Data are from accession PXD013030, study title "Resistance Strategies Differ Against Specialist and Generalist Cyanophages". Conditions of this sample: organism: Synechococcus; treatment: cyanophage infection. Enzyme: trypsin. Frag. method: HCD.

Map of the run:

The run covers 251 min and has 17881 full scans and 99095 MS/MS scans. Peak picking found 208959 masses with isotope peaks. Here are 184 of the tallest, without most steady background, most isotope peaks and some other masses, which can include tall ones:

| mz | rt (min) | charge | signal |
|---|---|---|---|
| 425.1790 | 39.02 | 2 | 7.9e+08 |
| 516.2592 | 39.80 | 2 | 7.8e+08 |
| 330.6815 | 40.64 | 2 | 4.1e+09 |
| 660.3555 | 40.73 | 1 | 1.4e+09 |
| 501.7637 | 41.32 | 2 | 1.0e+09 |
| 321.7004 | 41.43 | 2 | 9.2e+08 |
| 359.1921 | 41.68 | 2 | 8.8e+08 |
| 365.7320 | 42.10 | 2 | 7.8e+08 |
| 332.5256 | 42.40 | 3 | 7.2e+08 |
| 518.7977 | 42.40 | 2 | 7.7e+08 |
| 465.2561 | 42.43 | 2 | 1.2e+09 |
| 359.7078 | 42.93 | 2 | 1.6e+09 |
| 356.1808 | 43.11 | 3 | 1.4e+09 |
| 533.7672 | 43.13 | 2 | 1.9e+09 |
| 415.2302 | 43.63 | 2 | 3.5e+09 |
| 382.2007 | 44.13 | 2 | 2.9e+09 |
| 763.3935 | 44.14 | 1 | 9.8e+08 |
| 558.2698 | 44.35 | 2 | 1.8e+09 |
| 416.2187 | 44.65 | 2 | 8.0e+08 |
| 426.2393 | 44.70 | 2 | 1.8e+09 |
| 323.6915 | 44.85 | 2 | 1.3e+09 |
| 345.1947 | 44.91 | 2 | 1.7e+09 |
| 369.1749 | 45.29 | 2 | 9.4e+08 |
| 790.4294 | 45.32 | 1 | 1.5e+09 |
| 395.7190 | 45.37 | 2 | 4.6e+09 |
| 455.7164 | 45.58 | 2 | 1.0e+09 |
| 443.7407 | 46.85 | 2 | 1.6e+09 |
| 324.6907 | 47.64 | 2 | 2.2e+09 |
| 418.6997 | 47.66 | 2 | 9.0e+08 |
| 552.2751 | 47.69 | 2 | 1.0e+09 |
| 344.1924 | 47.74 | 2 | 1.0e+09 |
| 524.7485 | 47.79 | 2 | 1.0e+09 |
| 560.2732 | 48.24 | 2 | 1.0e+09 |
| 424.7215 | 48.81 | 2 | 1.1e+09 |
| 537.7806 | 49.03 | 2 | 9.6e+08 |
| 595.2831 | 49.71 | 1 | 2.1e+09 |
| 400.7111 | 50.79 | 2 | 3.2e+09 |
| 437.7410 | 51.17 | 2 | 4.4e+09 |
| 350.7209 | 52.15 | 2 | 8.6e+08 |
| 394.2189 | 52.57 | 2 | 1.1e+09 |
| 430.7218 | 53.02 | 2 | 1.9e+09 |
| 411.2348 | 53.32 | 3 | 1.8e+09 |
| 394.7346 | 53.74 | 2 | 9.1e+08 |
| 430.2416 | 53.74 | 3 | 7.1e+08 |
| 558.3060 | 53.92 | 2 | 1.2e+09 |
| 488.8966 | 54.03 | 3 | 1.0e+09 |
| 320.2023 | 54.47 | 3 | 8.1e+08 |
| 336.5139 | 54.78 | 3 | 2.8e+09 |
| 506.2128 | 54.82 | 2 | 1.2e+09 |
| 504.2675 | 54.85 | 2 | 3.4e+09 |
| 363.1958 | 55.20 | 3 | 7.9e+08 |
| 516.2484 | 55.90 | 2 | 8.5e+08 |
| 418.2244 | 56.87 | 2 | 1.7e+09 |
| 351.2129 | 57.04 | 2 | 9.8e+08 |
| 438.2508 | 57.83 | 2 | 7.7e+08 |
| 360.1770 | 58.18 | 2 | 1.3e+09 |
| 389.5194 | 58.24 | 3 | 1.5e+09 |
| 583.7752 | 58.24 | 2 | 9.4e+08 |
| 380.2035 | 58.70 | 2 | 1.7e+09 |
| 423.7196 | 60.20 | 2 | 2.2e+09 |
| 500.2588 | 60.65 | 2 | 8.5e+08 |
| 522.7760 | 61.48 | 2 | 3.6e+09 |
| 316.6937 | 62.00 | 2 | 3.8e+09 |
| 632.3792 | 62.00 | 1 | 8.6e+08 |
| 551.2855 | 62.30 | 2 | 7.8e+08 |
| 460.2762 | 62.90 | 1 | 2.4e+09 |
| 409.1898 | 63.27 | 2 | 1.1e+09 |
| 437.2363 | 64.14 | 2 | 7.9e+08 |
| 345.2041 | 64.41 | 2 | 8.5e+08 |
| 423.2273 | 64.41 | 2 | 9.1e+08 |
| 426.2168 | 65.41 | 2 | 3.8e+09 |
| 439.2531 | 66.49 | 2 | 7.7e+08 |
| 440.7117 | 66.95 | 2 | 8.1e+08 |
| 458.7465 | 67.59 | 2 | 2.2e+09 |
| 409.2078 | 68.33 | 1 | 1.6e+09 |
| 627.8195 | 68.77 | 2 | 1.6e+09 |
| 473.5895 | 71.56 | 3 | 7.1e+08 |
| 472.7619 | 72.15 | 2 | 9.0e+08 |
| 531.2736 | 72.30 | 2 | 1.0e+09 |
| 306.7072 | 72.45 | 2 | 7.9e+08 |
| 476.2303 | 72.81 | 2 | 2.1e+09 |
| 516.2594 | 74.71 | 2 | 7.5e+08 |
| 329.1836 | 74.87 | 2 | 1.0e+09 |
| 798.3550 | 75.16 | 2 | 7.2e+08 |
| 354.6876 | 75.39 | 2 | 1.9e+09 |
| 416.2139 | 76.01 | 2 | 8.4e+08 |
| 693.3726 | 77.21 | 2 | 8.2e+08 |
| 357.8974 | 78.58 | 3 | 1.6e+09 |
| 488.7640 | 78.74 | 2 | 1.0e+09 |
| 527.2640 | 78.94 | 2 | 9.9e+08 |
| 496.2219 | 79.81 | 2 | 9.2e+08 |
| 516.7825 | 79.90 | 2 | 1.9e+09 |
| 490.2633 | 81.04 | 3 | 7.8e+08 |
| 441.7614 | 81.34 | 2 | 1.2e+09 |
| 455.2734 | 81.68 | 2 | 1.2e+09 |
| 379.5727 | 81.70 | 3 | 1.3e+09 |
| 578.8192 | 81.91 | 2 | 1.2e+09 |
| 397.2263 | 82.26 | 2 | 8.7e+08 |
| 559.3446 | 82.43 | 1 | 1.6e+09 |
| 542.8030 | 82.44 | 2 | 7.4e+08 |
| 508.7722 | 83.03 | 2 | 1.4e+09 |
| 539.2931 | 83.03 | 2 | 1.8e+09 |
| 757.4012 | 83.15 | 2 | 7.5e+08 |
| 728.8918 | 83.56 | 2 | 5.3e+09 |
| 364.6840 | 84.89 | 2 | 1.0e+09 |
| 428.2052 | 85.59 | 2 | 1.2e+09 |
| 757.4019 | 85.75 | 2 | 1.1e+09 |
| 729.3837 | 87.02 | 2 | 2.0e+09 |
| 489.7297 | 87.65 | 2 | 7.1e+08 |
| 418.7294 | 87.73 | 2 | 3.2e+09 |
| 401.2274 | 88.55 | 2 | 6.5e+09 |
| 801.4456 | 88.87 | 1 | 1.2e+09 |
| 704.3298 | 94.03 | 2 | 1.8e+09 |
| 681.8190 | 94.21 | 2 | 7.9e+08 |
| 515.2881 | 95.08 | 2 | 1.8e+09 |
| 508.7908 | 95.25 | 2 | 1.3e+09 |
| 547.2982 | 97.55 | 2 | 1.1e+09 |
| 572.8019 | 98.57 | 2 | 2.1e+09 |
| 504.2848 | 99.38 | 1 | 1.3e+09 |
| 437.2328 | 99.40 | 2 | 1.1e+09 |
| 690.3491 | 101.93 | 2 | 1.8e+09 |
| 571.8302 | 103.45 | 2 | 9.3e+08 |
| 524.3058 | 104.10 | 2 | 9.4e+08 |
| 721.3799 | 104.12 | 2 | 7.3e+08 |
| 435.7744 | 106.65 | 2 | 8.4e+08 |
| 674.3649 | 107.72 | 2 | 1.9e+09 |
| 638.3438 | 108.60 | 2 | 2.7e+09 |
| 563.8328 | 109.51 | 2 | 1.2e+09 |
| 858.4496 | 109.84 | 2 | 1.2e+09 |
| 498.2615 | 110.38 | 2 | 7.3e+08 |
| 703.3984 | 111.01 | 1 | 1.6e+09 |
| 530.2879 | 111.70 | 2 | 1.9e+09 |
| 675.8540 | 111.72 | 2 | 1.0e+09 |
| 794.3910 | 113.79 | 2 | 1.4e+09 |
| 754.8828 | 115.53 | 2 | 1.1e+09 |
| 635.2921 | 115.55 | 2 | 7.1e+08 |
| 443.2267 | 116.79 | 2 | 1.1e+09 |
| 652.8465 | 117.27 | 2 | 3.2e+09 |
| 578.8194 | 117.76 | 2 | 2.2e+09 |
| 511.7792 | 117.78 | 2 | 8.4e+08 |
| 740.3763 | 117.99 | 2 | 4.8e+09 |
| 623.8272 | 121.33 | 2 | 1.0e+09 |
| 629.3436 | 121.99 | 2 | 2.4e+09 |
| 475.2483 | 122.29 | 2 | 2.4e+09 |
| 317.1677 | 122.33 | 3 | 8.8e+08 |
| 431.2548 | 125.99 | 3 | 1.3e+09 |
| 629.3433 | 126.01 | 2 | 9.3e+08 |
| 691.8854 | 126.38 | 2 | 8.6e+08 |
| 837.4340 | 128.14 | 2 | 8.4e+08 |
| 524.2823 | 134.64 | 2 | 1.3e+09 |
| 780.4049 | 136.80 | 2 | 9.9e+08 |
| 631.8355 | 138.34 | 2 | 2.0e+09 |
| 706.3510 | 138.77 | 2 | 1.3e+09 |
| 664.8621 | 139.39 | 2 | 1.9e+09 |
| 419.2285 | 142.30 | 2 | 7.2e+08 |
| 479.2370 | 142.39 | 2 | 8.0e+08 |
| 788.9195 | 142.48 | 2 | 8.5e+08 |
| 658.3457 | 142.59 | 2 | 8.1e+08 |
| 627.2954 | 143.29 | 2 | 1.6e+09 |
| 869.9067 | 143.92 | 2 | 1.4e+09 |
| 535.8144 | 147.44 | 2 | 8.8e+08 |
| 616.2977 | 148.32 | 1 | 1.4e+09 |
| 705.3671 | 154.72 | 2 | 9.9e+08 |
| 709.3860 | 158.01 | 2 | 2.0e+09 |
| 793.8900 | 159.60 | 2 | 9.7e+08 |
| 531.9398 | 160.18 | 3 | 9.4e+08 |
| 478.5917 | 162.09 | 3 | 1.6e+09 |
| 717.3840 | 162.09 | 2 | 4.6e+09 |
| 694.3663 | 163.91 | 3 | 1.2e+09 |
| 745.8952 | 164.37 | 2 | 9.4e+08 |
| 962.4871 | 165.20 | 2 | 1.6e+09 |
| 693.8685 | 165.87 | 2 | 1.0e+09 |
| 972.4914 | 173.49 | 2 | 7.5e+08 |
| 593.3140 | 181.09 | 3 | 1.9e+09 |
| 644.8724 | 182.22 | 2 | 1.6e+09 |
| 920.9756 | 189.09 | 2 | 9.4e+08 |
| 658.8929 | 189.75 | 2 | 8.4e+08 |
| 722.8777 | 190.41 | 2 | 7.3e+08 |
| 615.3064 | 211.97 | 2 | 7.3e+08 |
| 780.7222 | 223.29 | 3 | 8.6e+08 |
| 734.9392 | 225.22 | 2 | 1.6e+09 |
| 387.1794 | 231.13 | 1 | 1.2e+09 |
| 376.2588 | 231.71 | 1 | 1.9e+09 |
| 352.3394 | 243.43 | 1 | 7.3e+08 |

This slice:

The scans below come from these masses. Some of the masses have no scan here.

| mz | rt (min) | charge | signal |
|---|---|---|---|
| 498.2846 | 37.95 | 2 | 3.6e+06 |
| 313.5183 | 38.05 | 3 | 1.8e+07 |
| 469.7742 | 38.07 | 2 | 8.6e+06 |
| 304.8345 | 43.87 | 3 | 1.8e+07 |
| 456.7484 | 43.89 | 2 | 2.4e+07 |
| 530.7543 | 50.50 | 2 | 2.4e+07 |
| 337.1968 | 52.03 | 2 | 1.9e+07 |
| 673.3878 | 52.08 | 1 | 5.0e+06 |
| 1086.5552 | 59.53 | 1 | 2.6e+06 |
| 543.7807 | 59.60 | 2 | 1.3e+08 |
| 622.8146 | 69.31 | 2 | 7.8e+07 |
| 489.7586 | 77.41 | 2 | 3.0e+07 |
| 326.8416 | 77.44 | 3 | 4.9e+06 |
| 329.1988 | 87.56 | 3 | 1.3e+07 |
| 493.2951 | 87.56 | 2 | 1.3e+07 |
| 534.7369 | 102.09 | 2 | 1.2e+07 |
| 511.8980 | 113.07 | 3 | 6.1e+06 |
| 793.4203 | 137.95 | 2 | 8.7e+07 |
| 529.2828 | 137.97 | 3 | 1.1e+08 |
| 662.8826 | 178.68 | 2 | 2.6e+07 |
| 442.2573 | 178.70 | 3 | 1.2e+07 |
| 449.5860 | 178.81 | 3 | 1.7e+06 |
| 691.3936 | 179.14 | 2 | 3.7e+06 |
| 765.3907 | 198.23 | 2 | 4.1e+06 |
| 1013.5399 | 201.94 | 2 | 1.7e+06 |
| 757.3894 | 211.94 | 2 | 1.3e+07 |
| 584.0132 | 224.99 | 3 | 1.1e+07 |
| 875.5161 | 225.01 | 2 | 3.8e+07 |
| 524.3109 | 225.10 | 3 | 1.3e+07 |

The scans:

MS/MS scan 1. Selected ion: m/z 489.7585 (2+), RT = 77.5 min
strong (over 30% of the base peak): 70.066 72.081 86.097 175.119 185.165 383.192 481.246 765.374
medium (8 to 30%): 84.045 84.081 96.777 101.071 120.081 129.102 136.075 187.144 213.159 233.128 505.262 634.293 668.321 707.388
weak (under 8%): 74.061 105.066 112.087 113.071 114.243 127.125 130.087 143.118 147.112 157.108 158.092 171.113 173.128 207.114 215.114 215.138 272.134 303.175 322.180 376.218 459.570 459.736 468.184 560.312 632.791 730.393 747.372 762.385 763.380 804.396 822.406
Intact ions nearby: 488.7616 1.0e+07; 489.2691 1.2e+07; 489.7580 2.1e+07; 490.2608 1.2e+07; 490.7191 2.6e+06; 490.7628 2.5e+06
Candidates, best first:
1. RDFTNLGR, 0.95
Marked peaks:
175.119 → y1+
560.312 → y5+
707.388 → y6+
822.406 → y7+
272.134 → b2+
634.293 → b5+
747.372 → b6+
804.396 → b7+
157.108 → y1-H2O+
158.092 → y1-NH3+
215.114 → y2-NH3+
481.246 → precursor-NH3++
74.061 → imm(T)
86.097 → imm(L/I)
112.087 → imm(R-NH3)
120.081 → imm(F)

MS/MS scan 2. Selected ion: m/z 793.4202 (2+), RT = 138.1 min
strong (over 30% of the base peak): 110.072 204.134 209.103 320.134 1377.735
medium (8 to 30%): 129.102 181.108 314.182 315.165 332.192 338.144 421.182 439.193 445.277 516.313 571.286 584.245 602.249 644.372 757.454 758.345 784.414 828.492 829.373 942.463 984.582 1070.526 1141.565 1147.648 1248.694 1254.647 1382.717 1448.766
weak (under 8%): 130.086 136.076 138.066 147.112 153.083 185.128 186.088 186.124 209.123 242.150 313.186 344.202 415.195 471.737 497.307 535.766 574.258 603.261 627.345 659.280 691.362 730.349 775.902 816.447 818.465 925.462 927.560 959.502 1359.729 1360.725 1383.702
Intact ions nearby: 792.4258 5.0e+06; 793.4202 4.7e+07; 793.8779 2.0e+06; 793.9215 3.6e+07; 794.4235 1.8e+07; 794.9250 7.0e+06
Candidates, best first:
1. HAETYGVALQALQGK, 0.99
Marked peaks:
147.112 → y1+
204.134 → y2+
332.192 → y3+
445.277 → y4+
516.313 → y5+
644.372 → y6+
757.454 → y7+
828.492 → y8+
927.560 → y9+
984.582 → y10+
1147.648 → y11+
1248.694 → y12+
1377.735 → y13+
1448.766 → y14+
209.103 → b2+
338.144 → b3+
439.193 → b4+
659.280 → b6+
758.345 → b7+
415.195 → b8++
942.463 → b9+
471.737 → b9++
1070.526 → b10+
535.766 → b10++
1141.565 → b11+
571.286 → b11++
1254.647 → b12+
129.102 → y1-H2O+
130.086 → y1-NH3+
186.124 → y2-H2O+
314.182 → y3-H2O+
315.165 → y3-NH3+
627.345 → y6-NH3+
1359.729 → y13-H2O+
320.134 → b3-H2O+
421.182 → b4-H2O+
584.245 → b5-H2O+
181.108 → a2+
730.349 → a7+
784.414 → precursor-H2O++
185.128 → internal AL
186.088 → internal QG
242.150 → internal LQ
313.186 → internal ALQ
110.072 → imm(H)
136.076 → imm(Y)
1360.725 → y13-H2O+ 13C

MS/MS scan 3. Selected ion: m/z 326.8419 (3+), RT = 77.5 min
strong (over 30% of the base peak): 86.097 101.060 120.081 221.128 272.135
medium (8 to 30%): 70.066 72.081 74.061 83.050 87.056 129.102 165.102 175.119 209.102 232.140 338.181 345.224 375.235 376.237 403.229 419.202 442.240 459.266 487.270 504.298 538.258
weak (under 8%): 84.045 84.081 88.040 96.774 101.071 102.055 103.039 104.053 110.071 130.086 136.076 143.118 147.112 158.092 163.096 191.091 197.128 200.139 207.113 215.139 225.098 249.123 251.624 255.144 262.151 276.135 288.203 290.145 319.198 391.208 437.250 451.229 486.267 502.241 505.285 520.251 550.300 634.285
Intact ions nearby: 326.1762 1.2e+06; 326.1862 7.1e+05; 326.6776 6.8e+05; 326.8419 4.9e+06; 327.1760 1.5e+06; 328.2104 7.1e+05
Candidates, best first:
1. RDFTNLGR, 0.99
Marked peaks:
175.119 → y1+
232.140 → y2+
345.224 → y3+
459.266 → y4+
272.135 → b2+
419.202 → b3+
520.251 → b4+
158.092 → y1-NH3+
442.240 → y4-NH3+
502.241 → b4-H2O+
251.624 → b4-H2O++
391.208 → a3+
221.128 → internal FT-CO
249.123 → internal FT
74.061 → imm(T)
86.097 → imm(L/I)
87.056 → imm(N)
88.040 → imm(D)
120.081 → imm(F)

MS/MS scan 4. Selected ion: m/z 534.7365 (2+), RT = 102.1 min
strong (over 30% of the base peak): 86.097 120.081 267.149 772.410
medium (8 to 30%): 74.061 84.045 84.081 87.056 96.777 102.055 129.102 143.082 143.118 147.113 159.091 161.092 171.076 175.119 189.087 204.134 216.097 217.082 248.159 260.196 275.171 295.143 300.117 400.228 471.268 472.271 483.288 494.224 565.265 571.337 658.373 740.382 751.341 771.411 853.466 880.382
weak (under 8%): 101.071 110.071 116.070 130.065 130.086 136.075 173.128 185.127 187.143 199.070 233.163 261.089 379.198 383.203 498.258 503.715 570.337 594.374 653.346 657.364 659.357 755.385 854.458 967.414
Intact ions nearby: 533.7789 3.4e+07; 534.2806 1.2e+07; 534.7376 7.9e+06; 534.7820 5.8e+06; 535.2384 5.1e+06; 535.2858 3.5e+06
Candidates, best first:
1. TSEWADMTK, 0.99
Marked peaks:
147.113 → y1+
248.159 → y2+
379.198 → y3+
494.224 → y4+
565.265 → y5+
751.341 → y6+
880.382 → y7+
967.414 → y8+
189.087 → b2+
129.102 → y1-H2O+
130.086 → y1-NH3+
171.076 → b2-H2O+
300.117 → b3-H2O+
74.061 → a1+
161.092 → a2+
84.045 → imm(E-H2O)
84.081 → imm(K-NH3)
102.055 → imm(E)
159.091 → imm(W)

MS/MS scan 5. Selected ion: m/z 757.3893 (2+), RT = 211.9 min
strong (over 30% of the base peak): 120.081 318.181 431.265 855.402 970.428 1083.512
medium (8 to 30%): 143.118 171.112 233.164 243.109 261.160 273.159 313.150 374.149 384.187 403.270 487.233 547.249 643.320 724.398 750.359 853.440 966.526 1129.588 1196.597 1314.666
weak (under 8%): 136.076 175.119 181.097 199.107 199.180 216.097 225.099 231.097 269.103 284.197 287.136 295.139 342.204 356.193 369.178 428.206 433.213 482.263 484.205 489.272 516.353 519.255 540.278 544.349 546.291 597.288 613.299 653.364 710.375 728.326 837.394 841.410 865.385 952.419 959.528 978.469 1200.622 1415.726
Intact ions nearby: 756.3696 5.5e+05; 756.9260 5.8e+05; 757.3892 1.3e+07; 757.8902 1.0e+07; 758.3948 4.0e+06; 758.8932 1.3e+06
Candidates, best first:
1. GLFIIDPDGVIMHS, 0.99
Marked peaks:
243.109 → y2+
374.149 → y3+
487.233 → y4+
643.320 → y6+
855.402 → y8+
428.206 → y8++
970.428 → y9+
1083.512 → y10+
1196.597 → y11+
171.112 → b2+
318.181 → b3+
431.265 → b4+
544.349 → b5+
225.099 → y2-H2O+
837.394 → y8-H2O+
952.419 → y9-H2O+
853.440 → b8-H2O+
143.118 → a2+
403.270 → a4+
516.353 → a5+
233.164 → internal LF-CO
261.160 → internal LF
342.204 → internal IID
369.178 → internal PDGV
482.263 → internal PDGVI
489.272 → internal FIID
613.299 → internal PDGVIM
120.081 → imm(F)

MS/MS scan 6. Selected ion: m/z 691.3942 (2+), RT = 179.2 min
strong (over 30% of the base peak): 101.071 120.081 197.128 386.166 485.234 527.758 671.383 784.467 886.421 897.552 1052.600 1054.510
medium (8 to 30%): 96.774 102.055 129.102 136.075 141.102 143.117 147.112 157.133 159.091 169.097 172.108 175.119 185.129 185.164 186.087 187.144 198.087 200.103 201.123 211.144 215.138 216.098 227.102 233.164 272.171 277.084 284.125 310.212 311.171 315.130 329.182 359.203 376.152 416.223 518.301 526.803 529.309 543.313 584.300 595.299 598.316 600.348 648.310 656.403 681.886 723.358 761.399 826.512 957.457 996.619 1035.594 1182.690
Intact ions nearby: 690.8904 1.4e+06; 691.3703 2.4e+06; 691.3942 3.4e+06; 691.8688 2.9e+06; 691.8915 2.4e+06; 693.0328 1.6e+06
Candidates, best first:
1. [Carbamidomethyl]-AADAVLLAAIGSPR, 0.70
Marked peaks:
175.119 → y1+
272.171 → y2+
359.203 → y3+
416.223 → y4+
529.309 → y5+
600.348 → y6+
671.383 → y7+
784.467 → y8+
897.552 → y9+
996.619 → y10+
1182.690 → y12+
200.103 → b2+
315.130 → b3+
386.166 → b4+
485.234 → b5+
598.316 → b6+
101.071 → a1+
172.108 → a2+
329.182 → internal AIGS

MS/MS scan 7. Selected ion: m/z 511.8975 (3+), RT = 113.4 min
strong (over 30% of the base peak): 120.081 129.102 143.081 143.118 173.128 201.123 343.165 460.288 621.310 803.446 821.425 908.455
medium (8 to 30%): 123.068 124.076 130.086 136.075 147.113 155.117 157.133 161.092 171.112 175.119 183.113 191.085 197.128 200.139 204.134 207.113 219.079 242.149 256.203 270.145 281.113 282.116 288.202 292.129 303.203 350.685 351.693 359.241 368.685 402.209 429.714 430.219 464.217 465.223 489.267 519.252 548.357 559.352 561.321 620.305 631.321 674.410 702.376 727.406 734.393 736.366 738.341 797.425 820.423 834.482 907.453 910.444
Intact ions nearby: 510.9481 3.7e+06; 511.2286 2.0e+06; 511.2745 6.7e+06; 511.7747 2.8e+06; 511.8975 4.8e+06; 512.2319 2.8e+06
Candidates, best first: unknown

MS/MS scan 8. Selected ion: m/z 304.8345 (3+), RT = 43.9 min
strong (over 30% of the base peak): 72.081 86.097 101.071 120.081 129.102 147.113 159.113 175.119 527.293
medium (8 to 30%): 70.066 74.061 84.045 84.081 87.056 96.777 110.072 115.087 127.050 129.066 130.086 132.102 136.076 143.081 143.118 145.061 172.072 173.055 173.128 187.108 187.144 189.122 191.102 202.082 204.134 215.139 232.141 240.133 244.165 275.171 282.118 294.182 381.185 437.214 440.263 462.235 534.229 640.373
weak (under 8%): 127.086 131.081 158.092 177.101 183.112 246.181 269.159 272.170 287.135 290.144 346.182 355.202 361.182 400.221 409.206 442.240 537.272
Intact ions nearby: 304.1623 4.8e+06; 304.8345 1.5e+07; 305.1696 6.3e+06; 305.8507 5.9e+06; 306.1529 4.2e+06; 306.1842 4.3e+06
Candidates, best first:
1. AGGSLSGHVK, 0.99
Marked peaks:
147.113 → y1+
74.061 → y1++
246.181 → y2+
440.263 → y4+
527.293 → y5+
640.373 → y6+
129.066 → b2+
129.102 → y1-H2O+
130.086 → y1-NH3+
355.202 → y7-H2O++
101.071 → a2+
158.092 → a3+
202.082 → internal GGS
282.118 → internal SGH
381.185 → internal SGHV
72.081 → imm(V)
84.081 → imm(K-NH3)
86.097 → imm(L/I)
110.072 → imm(H)

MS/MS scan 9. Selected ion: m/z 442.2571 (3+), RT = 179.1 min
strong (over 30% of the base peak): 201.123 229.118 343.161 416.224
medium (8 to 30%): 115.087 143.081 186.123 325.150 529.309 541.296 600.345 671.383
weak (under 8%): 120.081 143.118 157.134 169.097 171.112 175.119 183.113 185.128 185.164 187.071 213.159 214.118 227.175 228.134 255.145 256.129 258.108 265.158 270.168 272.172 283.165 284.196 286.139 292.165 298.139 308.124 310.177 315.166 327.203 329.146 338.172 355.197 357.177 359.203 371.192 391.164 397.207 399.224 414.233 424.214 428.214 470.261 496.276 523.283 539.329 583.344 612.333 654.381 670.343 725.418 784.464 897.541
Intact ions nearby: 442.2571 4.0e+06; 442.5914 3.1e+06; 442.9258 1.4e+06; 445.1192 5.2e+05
Candidates, best first:
1. AADAVLLAAIGSPR, 0.99
Marked peaks:
175.119 → y1+
272.172 → y2+
359.203 → y3+
416.224 → y4+
529.309 → y5+
265.158 → y5++
600.345 → y6+
671.383 → y7+
784.464 → y8+
143.081 → b2+
258.108 → b3+
329.146 → b4+
428.214 → b5+
541.296 → b6+
654.381 → b7+
725.418 → b8+
255.145 → y2-NH3+
292.165 → y6-NH3++
523.283 → b6-H2O+
115.087 → a2+
284.196 → internal AVL
286.139 → internal DAV
355.197 → internal IGSP
357.177 → internal ADAV
399.224 → internal DAVL

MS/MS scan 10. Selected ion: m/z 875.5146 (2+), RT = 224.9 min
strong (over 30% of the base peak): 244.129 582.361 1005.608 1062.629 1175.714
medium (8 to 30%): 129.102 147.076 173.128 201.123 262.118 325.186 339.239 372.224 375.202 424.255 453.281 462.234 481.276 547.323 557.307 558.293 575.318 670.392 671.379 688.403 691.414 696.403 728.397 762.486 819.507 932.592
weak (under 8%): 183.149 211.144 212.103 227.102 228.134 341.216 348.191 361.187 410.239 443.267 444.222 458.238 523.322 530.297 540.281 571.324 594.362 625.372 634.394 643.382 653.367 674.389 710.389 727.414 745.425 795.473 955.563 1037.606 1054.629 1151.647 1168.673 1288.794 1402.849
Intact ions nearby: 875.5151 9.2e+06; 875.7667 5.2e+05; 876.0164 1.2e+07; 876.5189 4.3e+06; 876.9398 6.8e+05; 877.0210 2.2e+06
Candidates, best first:
1. TVFNLLGPLVNPLKPQ, 0.99
Marked peaks:
147.076 → y1+
244.129 → y2+
372.224 → y3+
582.361 → y5+
696.403 → y6+
795.473 → y7+
1005.608 → y9+
1062.629 → y10+
1175.714 → y11+
1288.794 → y12+
1402.849 → y13+
201.123 → b2+
348.191 → b3+
462.234 → b4+
575.318 → b5+
688.403 → b6+
745.425 → b7+
955.563 → b9+
1054.629 → b10+
1168.673 → b11+
227.102 → y2-NH3+
444.222 → b4-H2O+
557.307 → b5-H2O+
558.293 → b5-NH3+
670.392 → b6-H2O+
671.379 → b6-NH3+
727.414 → b7-H2O+
728.397 → b7-NH3+
1037.606 → b10-NH3+
1151.647 → b11-NH3+
173.128 → a2+
547.323 → a5+
183.149 → internal PL-CO
211.144 → internal PL
212.103 → internal NP
228.134 → internal NL
262.118 → internal FN
325.186 → internal NPL
339.239 → internal PLK
341.216 → internal NLL
361.187 → internal VFN
375.202 → internal FNL
424.255 → internal PLVN
453.281 → internal NPLK
634.394 → internal PLVNPL

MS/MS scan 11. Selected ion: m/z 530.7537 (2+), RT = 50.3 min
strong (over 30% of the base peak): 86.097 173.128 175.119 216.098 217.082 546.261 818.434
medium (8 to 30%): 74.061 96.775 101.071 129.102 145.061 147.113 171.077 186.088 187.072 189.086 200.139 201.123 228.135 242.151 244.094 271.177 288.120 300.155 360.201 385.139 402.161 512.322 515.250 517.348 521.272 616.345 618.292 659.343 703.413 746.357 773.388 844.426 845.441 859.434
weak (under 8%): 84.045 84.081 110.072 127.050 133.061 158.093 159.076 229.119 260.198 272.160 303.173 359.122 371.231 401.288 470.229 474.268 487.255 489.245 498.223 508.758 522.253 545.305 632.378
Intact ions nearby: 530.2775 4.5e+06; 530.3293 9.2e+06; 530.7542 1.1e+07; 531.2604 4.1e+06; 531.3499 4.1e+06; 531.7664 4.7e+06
Candidates, best first:
1. TDANIGEGQR, 0.99
Marked peaks:
175.119 → y1+
303.173 → y2+
360.201 → y3+
489.245 → y4+
546.261 → y5+
659.343 → y6+
773.388 → y7+
844.426 → y8+
217.082 → b2+
288.120 → b3+
402.161 → b4+
515.250 → b5+
158.093 → y1-NH3+
385.139 → b4-NH3+
498.223 → b5-NH3+
74.061 → a1+
189.086 → a2+
159.076 → internal DA-CO
186.088 → internal AN
187.072 → internal DA
200.139 → internal NI-CO
228.135 → internal NI
244.094 → internal GEG
300.155 → internal IGE
84.045 → imm(E-H2O)
86.097 → imm(L/I)
101.071 → imm(Q)

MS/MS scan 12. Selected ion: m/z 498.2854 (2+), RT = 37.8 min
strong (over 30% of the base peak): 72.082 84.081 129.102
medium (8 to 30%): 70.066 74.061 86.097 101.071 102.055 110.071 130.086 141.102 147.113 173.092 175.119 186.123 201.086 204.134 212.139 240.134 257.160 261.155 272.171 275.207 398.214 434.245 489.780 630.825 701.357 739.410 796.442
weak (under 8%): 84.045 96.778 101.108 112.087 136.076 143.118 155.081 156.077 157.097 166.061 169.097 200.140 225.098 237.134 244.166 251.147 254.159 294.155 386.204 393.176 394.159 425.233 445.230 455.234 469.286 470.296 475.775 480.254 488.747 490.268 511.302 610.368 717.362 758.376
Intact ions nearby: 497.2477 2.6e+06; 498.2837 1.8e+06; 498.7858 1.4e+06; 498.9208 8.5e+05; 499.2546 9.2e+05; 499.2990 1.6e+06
Candidates, best first:
1. [Carbamidomethyl]-AKEVLHNK, 0.45
2. AK[Carbamidomethyl]EVLHNK, 0.25
Marked peaks (top candidate):
147.113 → y1+
261.155 → y2+
398.214 → y3+
511.302 → y4+
610.368 → y5+
739.410 → y6+
257.160 → b2+
386.204 → b3+
425.233 → b7++
129.102 → y1-H2O+
130.086 → y1-NH3+
240.134 → b2-NH3+
101.071 → a1+
489.780 → precursor-NH3++
470.296 → internal KEVL
72.082 → imm(V)
84.045 → imm(E-H2O)
84.081 → imm(K-NH3)
86.097 → imm(L/I)
101.108 → imm(K)
102.055 → imm(E)
110.071 → imm(H)

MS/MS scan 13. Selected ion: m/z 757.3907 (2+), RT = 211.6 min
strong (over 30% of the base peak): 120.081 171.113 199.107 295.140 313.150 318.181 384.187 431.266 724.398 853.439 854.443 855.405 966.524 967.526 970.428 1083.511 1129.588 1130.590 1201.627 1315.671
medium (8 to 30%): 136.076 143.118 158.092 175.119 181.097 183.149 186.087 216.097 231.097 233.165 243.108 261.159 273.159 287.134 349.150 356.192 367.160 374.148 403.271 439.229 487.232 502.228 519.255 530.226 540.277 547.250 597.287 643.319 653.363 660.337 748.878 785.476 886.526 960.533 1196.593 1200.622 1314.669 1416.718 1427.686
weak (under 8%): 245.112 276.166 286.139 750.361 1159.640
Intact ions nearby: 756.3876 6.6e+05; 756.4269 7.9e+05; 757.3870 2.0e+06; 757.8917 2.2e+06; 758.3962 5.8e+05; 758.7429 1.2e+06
The same precursor as scan 5 and at about the same time. Shared peaks include that scan's y2+, y3+, y4+, y6+, y8+, y9+, y10+ and y11+.
Candidates, best first:
1. GLFIIDPDGVIMHS, 0.99
Marked peaks:
243.108 → y2+
374.148 → y3+
487.232 → y4+
643.319 → y6+
855.405 → y8+
970.428 → y9+
1083.511 → y10+
1196.593 → y11+
171.113 → b2+
318.181 → b3+
431.266 → b4+
853.439 → b8-H2O+
143.118 → a2+
403.271 → a4+
748.878 → precursor-NH3++
120.081 → imm(F)

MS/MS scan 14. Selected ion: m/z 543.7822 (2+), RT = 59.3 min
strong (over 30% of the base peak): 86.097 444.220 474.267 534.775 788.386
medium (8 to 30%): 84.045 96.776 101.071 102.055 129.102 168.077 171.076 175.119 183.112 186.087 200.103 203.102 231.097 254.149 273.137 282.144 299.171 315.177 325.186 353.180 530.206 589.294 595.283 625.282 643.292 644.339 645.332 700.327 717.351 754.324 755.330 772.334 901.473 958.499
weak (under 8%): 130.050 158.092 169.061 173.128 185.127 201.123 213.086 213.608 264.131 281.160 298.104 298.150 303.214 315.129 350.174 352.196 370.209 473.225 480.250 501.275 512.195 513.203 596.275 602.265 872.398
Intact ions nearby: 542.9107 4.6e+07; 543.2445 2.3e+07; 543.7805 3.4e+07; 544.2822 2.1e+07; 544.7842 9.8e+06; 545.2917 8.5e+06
Candidates, best first:
1. QGLAQDPTTR, 0.99
Marked peaks:
175.119 → y1+
474.267 → y4+
589.294 → y5+
717.351 → y6+
788.386 → y7+
901.473 → y8+
958.499 → y9+
186.087 → b2+
299.171 → b3+
370.209 → b4+
700.327 → y6-NH3+
350.174 → y6-H2O++
168.077 → b2-H2O+
169.061 → b2-NH3+
281.160 → b3-H2O+
282.144 → b3-NH3+
352.196 → b4-H2O+
353.180 → b4-NH3+
595.283 → b6-H2O+
101.071 → a1+
158.092 → a2+
534.775 → precursor-H2O++
185.127 → internal LA
200.103 → internal AQ
203.102 → internal TT
213.086 → internal DP
315.129 → internal AQD
84.045 → imm(Q-NH3)
86.097 → imm(L/I)

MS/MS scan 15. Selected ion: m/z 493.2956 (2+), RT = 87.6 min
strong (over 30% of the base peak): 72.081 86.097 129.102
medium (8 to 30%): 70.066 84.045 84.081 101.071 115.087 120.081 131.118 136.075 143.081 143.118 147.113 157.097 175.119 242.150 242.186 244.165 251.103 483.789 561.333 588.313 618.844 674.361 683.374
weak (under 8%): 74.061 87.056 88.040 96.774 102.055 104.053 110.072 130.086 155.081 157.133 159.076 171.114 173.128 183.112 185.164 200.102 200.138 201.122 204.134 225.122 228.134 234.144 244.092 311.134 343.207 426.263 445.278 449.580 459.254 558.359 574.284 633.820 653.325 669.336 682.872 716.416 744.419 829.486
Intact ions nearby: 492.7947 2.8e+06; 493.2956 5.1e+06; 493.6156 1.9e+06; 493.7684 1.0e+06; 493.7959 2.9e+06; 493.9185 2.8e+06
Candidates, best first:
1. GVLKPWASK, 0.98
Marked peaks:
147.113 → y1+
234.144 → y2+
588.313 → y5+
829.486 → y7+
157.097 → b2+
130.086 → y1-NH3+
129.102 → a2+
242.186 → a3+
159.076 → internal AS
70.066 → imm(P)
72.081 → imm(V)
84.081 → imm(K-NH3)
86.097 → imm(L/I)

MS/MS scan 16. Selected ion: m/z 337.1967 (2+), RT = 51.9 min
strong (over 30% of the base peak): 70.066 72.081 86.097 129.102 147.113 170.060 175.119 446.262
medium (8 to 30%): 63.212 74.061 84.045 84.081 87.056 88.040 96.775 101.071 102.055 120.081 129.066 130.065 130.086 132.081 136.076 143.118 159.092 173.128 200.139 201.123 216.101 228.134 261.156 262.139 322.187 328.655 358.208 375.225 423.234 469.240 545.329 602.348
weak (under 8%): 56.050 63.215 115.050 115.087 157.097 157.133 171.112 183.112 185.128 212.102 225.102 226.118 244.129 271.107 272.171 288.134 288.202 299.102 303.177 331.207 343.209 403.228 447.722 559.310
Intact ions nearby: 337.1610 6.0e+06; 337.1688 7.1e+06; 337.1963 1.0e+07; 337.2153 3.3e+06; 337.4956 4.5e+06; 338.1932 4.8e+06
Candidates, best first:
1. AGVEGIK, 0.90
Marked peaks:
147.113 → y1+
446.262 → y4+
545.329 → y5+
602.348 → y6+
129.066 → b2+
228.134 → b3+
129.102 → y1-H2O+
130.086 → y1-NH3+
101.071 → a2+
200.139 → a3+
72.081 → imm(V)
84.045 → imm(E-H2O)
84.081 → imm(K-NH3)
86.097 → imm(L/I)
102.055 → imm(E)

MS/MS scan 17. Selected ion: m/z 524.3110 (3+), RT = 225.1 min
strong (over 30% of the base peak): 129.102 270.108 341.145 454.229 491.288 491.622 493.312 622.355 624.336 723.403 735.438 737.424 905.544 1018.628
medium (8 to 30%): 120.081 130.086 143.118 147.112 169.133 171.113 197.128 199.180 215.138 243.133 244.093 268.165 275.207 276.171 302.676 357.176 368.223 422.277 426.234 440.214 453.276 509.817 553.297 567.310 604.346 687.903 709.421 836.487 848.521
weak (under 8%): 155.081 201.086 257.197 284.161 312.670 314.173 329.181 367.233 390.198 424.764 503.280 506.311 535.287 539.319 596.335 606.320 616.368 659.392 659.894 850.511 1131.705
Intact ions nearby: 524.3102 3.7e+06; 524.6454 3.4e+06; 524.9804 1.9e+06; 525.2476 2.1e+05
Candidates, best first:
1. VPGDAILGLIEAFKK, 0.99
Marked peaks:
147.112 → y1+
275.207 → y2+
422.277 → y3+
493.312 → y4+
622.355 → y5+
735.438 → y6+
368.223 → y6++
848.521 → y7+
424.764 → y7++
905.544 → y8+
453.276 → y8++
1018.628 → y9+
509.817 → y9++
1131.705 → y10+
659.392 → y12++
687.903 → y13++
491.288 → y14+++
197.128 → b2+
440.214 → b5+
553.297 → b6+
723.403 → b8+
836.487 → b9+
129.102 → y1-H2O+
130.086 → y1-NH3+
257.197 → y2-H2O+
604.346 → y5-H2O+
302.676 → y5-H2O++
535.287 → b6-H2O+
169.133 → a2+
143.118 → internal LG-CO
155.081 → internal PG
171.113 → internal LG
201.086 → internal EA
215.138 → internal IE-CO
243.133 → internal IE
244.093 → internal GDA
270.108 → internal PGD
276.171 → internal FK
314.173 → internal IEA
341.145 → internal PGDA
357.176 → internal GDAI
454.229 → internal PGDAI
567.310 → internal PGDAIL
120.081 → imm(F)
491.622 → y14+++ 13C
659.894 → y12++ 13C

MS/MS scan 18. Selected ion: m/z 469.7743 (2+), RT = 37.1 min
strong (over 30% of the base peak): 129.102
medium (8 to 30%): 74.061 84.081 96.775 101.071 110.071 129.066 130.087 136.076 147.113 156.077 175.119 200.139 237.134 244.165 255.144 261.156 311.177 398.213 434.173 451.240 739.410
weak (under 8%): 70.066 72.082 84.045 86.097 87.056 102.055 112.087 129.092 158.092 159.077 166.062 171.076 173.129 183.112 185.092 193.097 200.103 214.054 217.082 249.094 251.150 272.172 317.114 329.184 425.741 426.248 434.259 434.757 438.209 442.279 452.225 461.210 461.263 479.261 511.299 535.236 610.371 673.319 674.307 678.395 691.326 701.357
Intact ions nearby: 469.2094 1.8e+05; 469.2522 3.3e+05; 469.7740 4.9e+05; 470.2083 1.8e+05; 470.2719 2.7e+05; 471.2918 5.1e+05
Candidates, best first:
1. AKEVLHNK, 0.99
Marked peaks:
147.113 → y1+
261.156 → y2+
398.213 → y3+
511.299 → y4+
610.371 → y5+
739.410 → y6+
434.259 → y7++
200.139 → b2+
329.184 → b3+
678.395 → b6+
129.102 → y1-H2O+
130.087 → y1-NH3+
425.741 → y7-NH3++
183.112 → b2-NH3+
311.177 → b3-H2O+
461.263 → precursor-NH3++
479.261 → internal EVLH
72.082 → imm(V)
84.045 → imm(E-H2O)
84.081 → imm(K-NH3)
86.097 → imm(L/I)
87.056 → imm(N)
102.055 → imm(E)
110.071 → imm(H)
434.757 → y7++ 13C

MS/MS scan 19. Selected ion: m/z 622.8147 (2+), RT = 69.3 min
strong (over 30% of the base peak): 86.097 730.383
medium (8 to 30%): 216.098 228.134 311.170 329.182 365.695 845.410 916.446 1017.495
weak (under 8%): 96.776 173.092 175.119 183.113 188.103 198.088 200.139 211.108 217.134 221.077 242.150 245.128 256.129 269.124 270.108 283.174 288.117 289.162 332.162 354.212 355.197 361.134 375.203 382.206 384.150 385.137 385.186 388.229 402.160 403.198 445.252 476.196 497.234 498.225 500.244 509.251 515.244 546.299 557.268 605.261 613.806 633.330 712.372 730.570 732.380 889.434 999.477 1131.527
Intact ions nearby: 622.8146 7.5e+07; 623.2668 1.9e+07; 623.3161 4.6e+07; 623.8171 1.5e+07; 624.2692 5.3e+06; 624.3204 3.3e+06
Candidates, best first:
1. INTADPSTGVGGR, 0.99
Marked peaks:
175.119 → y1+
289.162 → y3+
388.229 → y4+
445.252 → y5+
546.299 → y6+
633.330 → y7+
730.383 → y8+
365.695 → y8++
845.410 → y9+
916.446 → y10+
1017.495 → y11+
509.251 → y11++
1131.527 → y12+
228.134 → b2+
329.182 → b3+
515.244 → b5+
712.372 → y8-H2O+
999.477 → y11-H2O+
500.244 → y11-H2O++
557.268 → y12-H2O++
211.108 → b2-NH3+
311.170 → b3-H2O+
382.206 → b4-H2O+
497.234 → b5-H2O+
200.139 → a2+
613.806 → precursor-H2O++
173.092 → internal TA
188.103 → internal NT-CO
198.088 → internal NT-H2O
216.098 → internal NT
270.108 → internal TAD-H2O
288.117 → internal TAD
402.160 → internal NTAD
86.097 → imm(L/I)

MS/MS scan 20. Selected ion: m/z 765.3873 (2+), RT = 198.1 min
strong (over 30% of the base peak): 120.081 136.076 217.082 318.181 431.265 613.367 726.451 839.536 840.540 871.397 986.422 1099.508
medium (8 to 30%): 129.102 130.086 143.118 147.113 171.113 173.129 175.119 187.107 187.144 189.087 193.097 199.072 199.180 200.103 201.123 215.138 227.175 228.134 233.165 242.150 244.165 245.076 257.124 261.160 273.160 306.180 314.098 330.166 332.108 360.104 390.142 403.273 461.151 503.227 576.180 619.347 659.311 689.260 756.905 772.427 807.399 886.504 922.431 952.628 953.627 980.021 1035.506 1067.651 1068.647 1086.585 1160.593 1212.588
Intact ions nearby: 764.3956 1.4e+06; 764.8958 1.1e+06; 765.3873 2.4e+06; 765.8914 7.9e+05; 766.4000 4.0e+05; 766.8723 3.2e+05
Relative to scan 13, the neutral mass is about 15.99 Da heavier. The peaks in common include scan 13's b2+, b3+ and b4+. Shifted by that mass: scan 13's y3+ to 390.142, y4+ to 503.227, y6+ to 659.311, y8+ to 871.397, y9+ to 986.422.
Candidates, best first:
1. GLFIIDPDGVIM[Oxidation]HS, 0.95
Marked peaks:
390.142 → y3+
503.227 → y4+
659.311 → y6+
871.397 → y8+
986.422 → y9+
1099.508 → y10+
1212.588 → y11+
171.113 → b2+
318.181 → b3+
431.265 → b4+
807.399 → y8-CH4SO+
922.431 → y9-CH4SO+
1035.506 → y10-CH4SO+
143.118 → a2+
120.081 → imm(F)

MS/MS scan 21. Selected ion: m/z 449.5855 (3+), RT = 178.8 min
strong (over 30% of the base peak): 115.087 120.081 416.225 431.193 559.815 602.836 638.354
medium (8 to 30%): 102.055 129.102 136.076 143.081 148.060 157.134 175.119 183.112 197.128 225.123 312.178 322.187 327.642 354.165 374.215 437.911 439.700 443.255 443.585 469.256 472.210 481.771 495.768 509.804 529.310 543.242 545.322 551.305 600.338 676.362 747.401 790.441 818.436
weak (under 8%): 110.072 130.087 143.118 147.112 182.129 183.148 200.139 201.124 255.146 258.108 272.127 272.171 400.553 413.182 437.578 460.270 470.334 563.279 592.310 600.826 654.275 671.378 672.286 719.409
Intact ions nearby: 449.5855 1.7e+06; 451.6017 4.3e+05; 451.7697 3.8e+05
Candidates, best first: no reliable match

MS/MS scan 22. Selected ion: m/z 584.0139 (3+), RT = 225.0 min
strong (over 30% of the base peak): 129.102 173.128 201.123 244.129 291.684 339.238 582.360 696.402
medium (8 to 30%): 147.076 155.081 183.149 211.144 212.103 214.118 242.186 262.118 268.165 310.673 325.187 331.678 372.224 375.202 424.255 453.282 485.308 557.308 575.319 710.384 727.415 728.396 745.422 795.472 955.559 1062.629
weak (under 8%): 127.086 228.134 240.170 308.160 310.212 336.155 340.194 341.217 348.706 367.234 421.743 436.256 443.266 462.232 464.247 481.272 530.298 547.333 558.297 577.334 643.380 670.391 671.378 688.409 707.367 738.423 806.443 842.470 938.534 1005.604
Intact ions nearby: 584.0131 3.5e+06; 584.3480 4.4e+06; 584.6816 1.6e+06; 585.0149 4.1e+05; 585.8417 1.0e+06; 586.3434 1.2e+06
The same neutral mass as scan 10, at another charge and at about the same time. Recurring here: that scan's y1+, y2+, y3+, y5+, y6+, y7+, y9+ and y10+.
Candidates, best first:
1. TVFNLLGPLVNPLKPQ, 0.99
Marked peaks:
147.076 → y1+
244.129 → y2+
372.224 → y3+
485.308 → y4+
582.360 → y5+
291.684 → y5++
696.402 → y6+
348.706 → y6++
795.472 → y7+
1005.604 → y9+
1062.629 → y10+
201.123 → b2+
462.232 → b4+
575.319 → b5+
688.409 → b6+
745.422 → b7+
842.470 → b8+
955.559 → b9+
340.194 → y6-NH3++
557.308 → b5-H2O+
558.297 → b5-NH3+
670.391 → b6-H2O+
671.378 → b6-NH3+
727.415 → b7-H2O+
728.396 → b7-NH3+
938.534 → b9-NH3+
173.128 → a2+
127.086 → internal GP-CO
155.081 → internal GP
183.149 → internal PL-CO
211.144 → internal PL
212.103 → internal NP
214.118 → internal VN
228.134 → internal NL
242.186 → internal LK
262.118 → internal FN
268.165 → internal LGP
310.212 → internal PLV
325.187 → internal NPL
339.238 → internal PLK
341.217 → internal NLL
367.234 → internal GPLV
375.202 → internal FNL
424.255 → internal PLVN
453.282 → internal NPLK

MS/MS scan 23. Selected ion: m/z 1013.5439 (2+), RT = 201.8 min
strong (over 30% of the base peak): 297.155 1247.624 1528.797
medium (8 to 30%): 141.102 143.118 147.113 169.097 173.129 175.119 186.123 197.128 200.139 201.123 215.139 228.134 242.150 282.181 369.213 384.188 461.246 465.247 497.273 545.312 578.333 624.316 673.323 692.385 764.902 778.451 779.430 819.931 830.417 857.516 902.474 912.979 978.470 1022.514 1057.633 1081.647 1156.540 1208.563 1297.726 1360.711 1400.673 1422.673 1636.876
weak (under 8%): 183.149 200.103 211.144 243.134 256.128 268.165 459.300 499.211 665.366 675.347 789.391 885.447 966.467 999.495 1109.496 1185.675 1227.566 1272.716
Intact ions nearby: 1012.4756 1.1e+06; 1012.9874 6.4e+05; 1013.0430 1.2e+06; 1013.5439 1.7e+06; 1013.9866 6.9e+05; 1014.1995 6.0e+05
Candidates, best first:
1. ISPAQPALPQGWSFPVMAK selected as M+1, 0.90
Marked peaks:
147.113 → y1+
545.312 → y5+
692.385 → y6+
1022.514 → y9+
1247.624 → y11+
624.316 → y11++
1360.711 → y12+
1528.797 → y14+
764.902 → y14++
912.979 → y17++
201.123 → b2+
369.213 → b4+
497.273 → b5+
665.366 → b7+
778.451 → b8+
200.139 → y2-H2O+
675.347 → y6-NH3+
819.931 → y15-H2O++
173.129 → a2+
141.102 → internal PA-CO
169.097 → internal PA
183.149 → internal LP-CO
197.128 → internal PV
200.103 → internal AQ
211.144 → internal LP
256.128 → internal SPA
282.181 → internal PAL
297.155 → internal PAQ
384.188 → internal SPAQ
465.247 → internal PAQPA
578.333 → internal PAQPAL

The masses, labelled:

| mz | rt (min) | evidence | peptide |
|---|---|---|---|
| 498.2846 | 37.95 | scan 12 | [Carbamidomethyl]-AKEVLHNK (only a guess) |
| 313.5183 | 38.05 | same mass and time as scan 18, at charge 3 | AKEVLHNK |
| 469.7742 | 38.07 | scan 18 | AKEVLHNK |
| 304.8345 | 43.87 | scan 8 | AGGSLSGHVK |
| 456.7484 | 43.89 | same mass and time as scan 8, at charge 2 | AGGSLSGHVK |
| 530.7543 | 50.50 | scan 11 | TDANIGEGQR |
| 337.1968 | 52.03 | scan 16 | AGVEGIK |
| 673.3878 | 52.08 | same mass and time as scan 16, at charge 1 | AGVEGIK |
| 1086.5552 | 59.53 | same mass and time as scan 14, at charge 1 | QGLAQDPTTR |
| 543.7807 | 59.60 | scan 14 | QGLAQDPTTR |
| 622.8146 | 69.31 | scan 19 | INTADPSTGVGGR |
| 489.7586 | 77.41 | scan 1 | RDFTNLGR |
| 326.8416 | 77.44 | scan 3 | RDFTNLGR |
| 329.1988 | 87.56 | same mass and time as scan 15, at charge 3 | GVLKPWASK |
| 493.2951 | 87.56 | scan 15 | GVLKPWASK |
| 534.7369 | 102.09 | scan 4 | TSEWADMTK |
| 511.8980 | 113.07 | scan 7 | not assigned |
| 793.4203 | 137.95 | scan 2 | HAETYGVALQALQGK |
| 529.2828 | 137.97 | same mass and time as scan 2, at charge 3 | HAETYGVALQALQGK |
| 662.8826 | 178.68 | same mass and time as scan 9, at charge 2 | AADAVLLAAIGSPR |
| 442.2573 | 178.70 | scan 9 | AADAVLLAAIGSPR |
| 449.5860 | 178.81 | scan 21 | not assigned |
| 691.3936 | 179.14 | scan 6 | [Carbamidomethyl]-AADAVLLAAIGSPR (uncertain) |
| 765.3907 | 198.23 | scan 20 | GLFIIDPDGVIM[Oxidation]HS |
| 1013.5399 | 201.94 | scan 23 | ISPAQPALPQGWSFPVMAK selected as M+1 |
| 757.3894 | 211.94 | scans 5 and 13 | GLFIIDPDGVIMHS |
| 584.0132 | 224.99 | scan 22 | TVFNLLGPLVNPLKPQ |
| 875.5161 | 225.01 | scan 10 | TVFNLLGPLVNPLKPQ |
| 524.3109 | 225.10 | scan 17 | VPGDAILGLIEAFKK |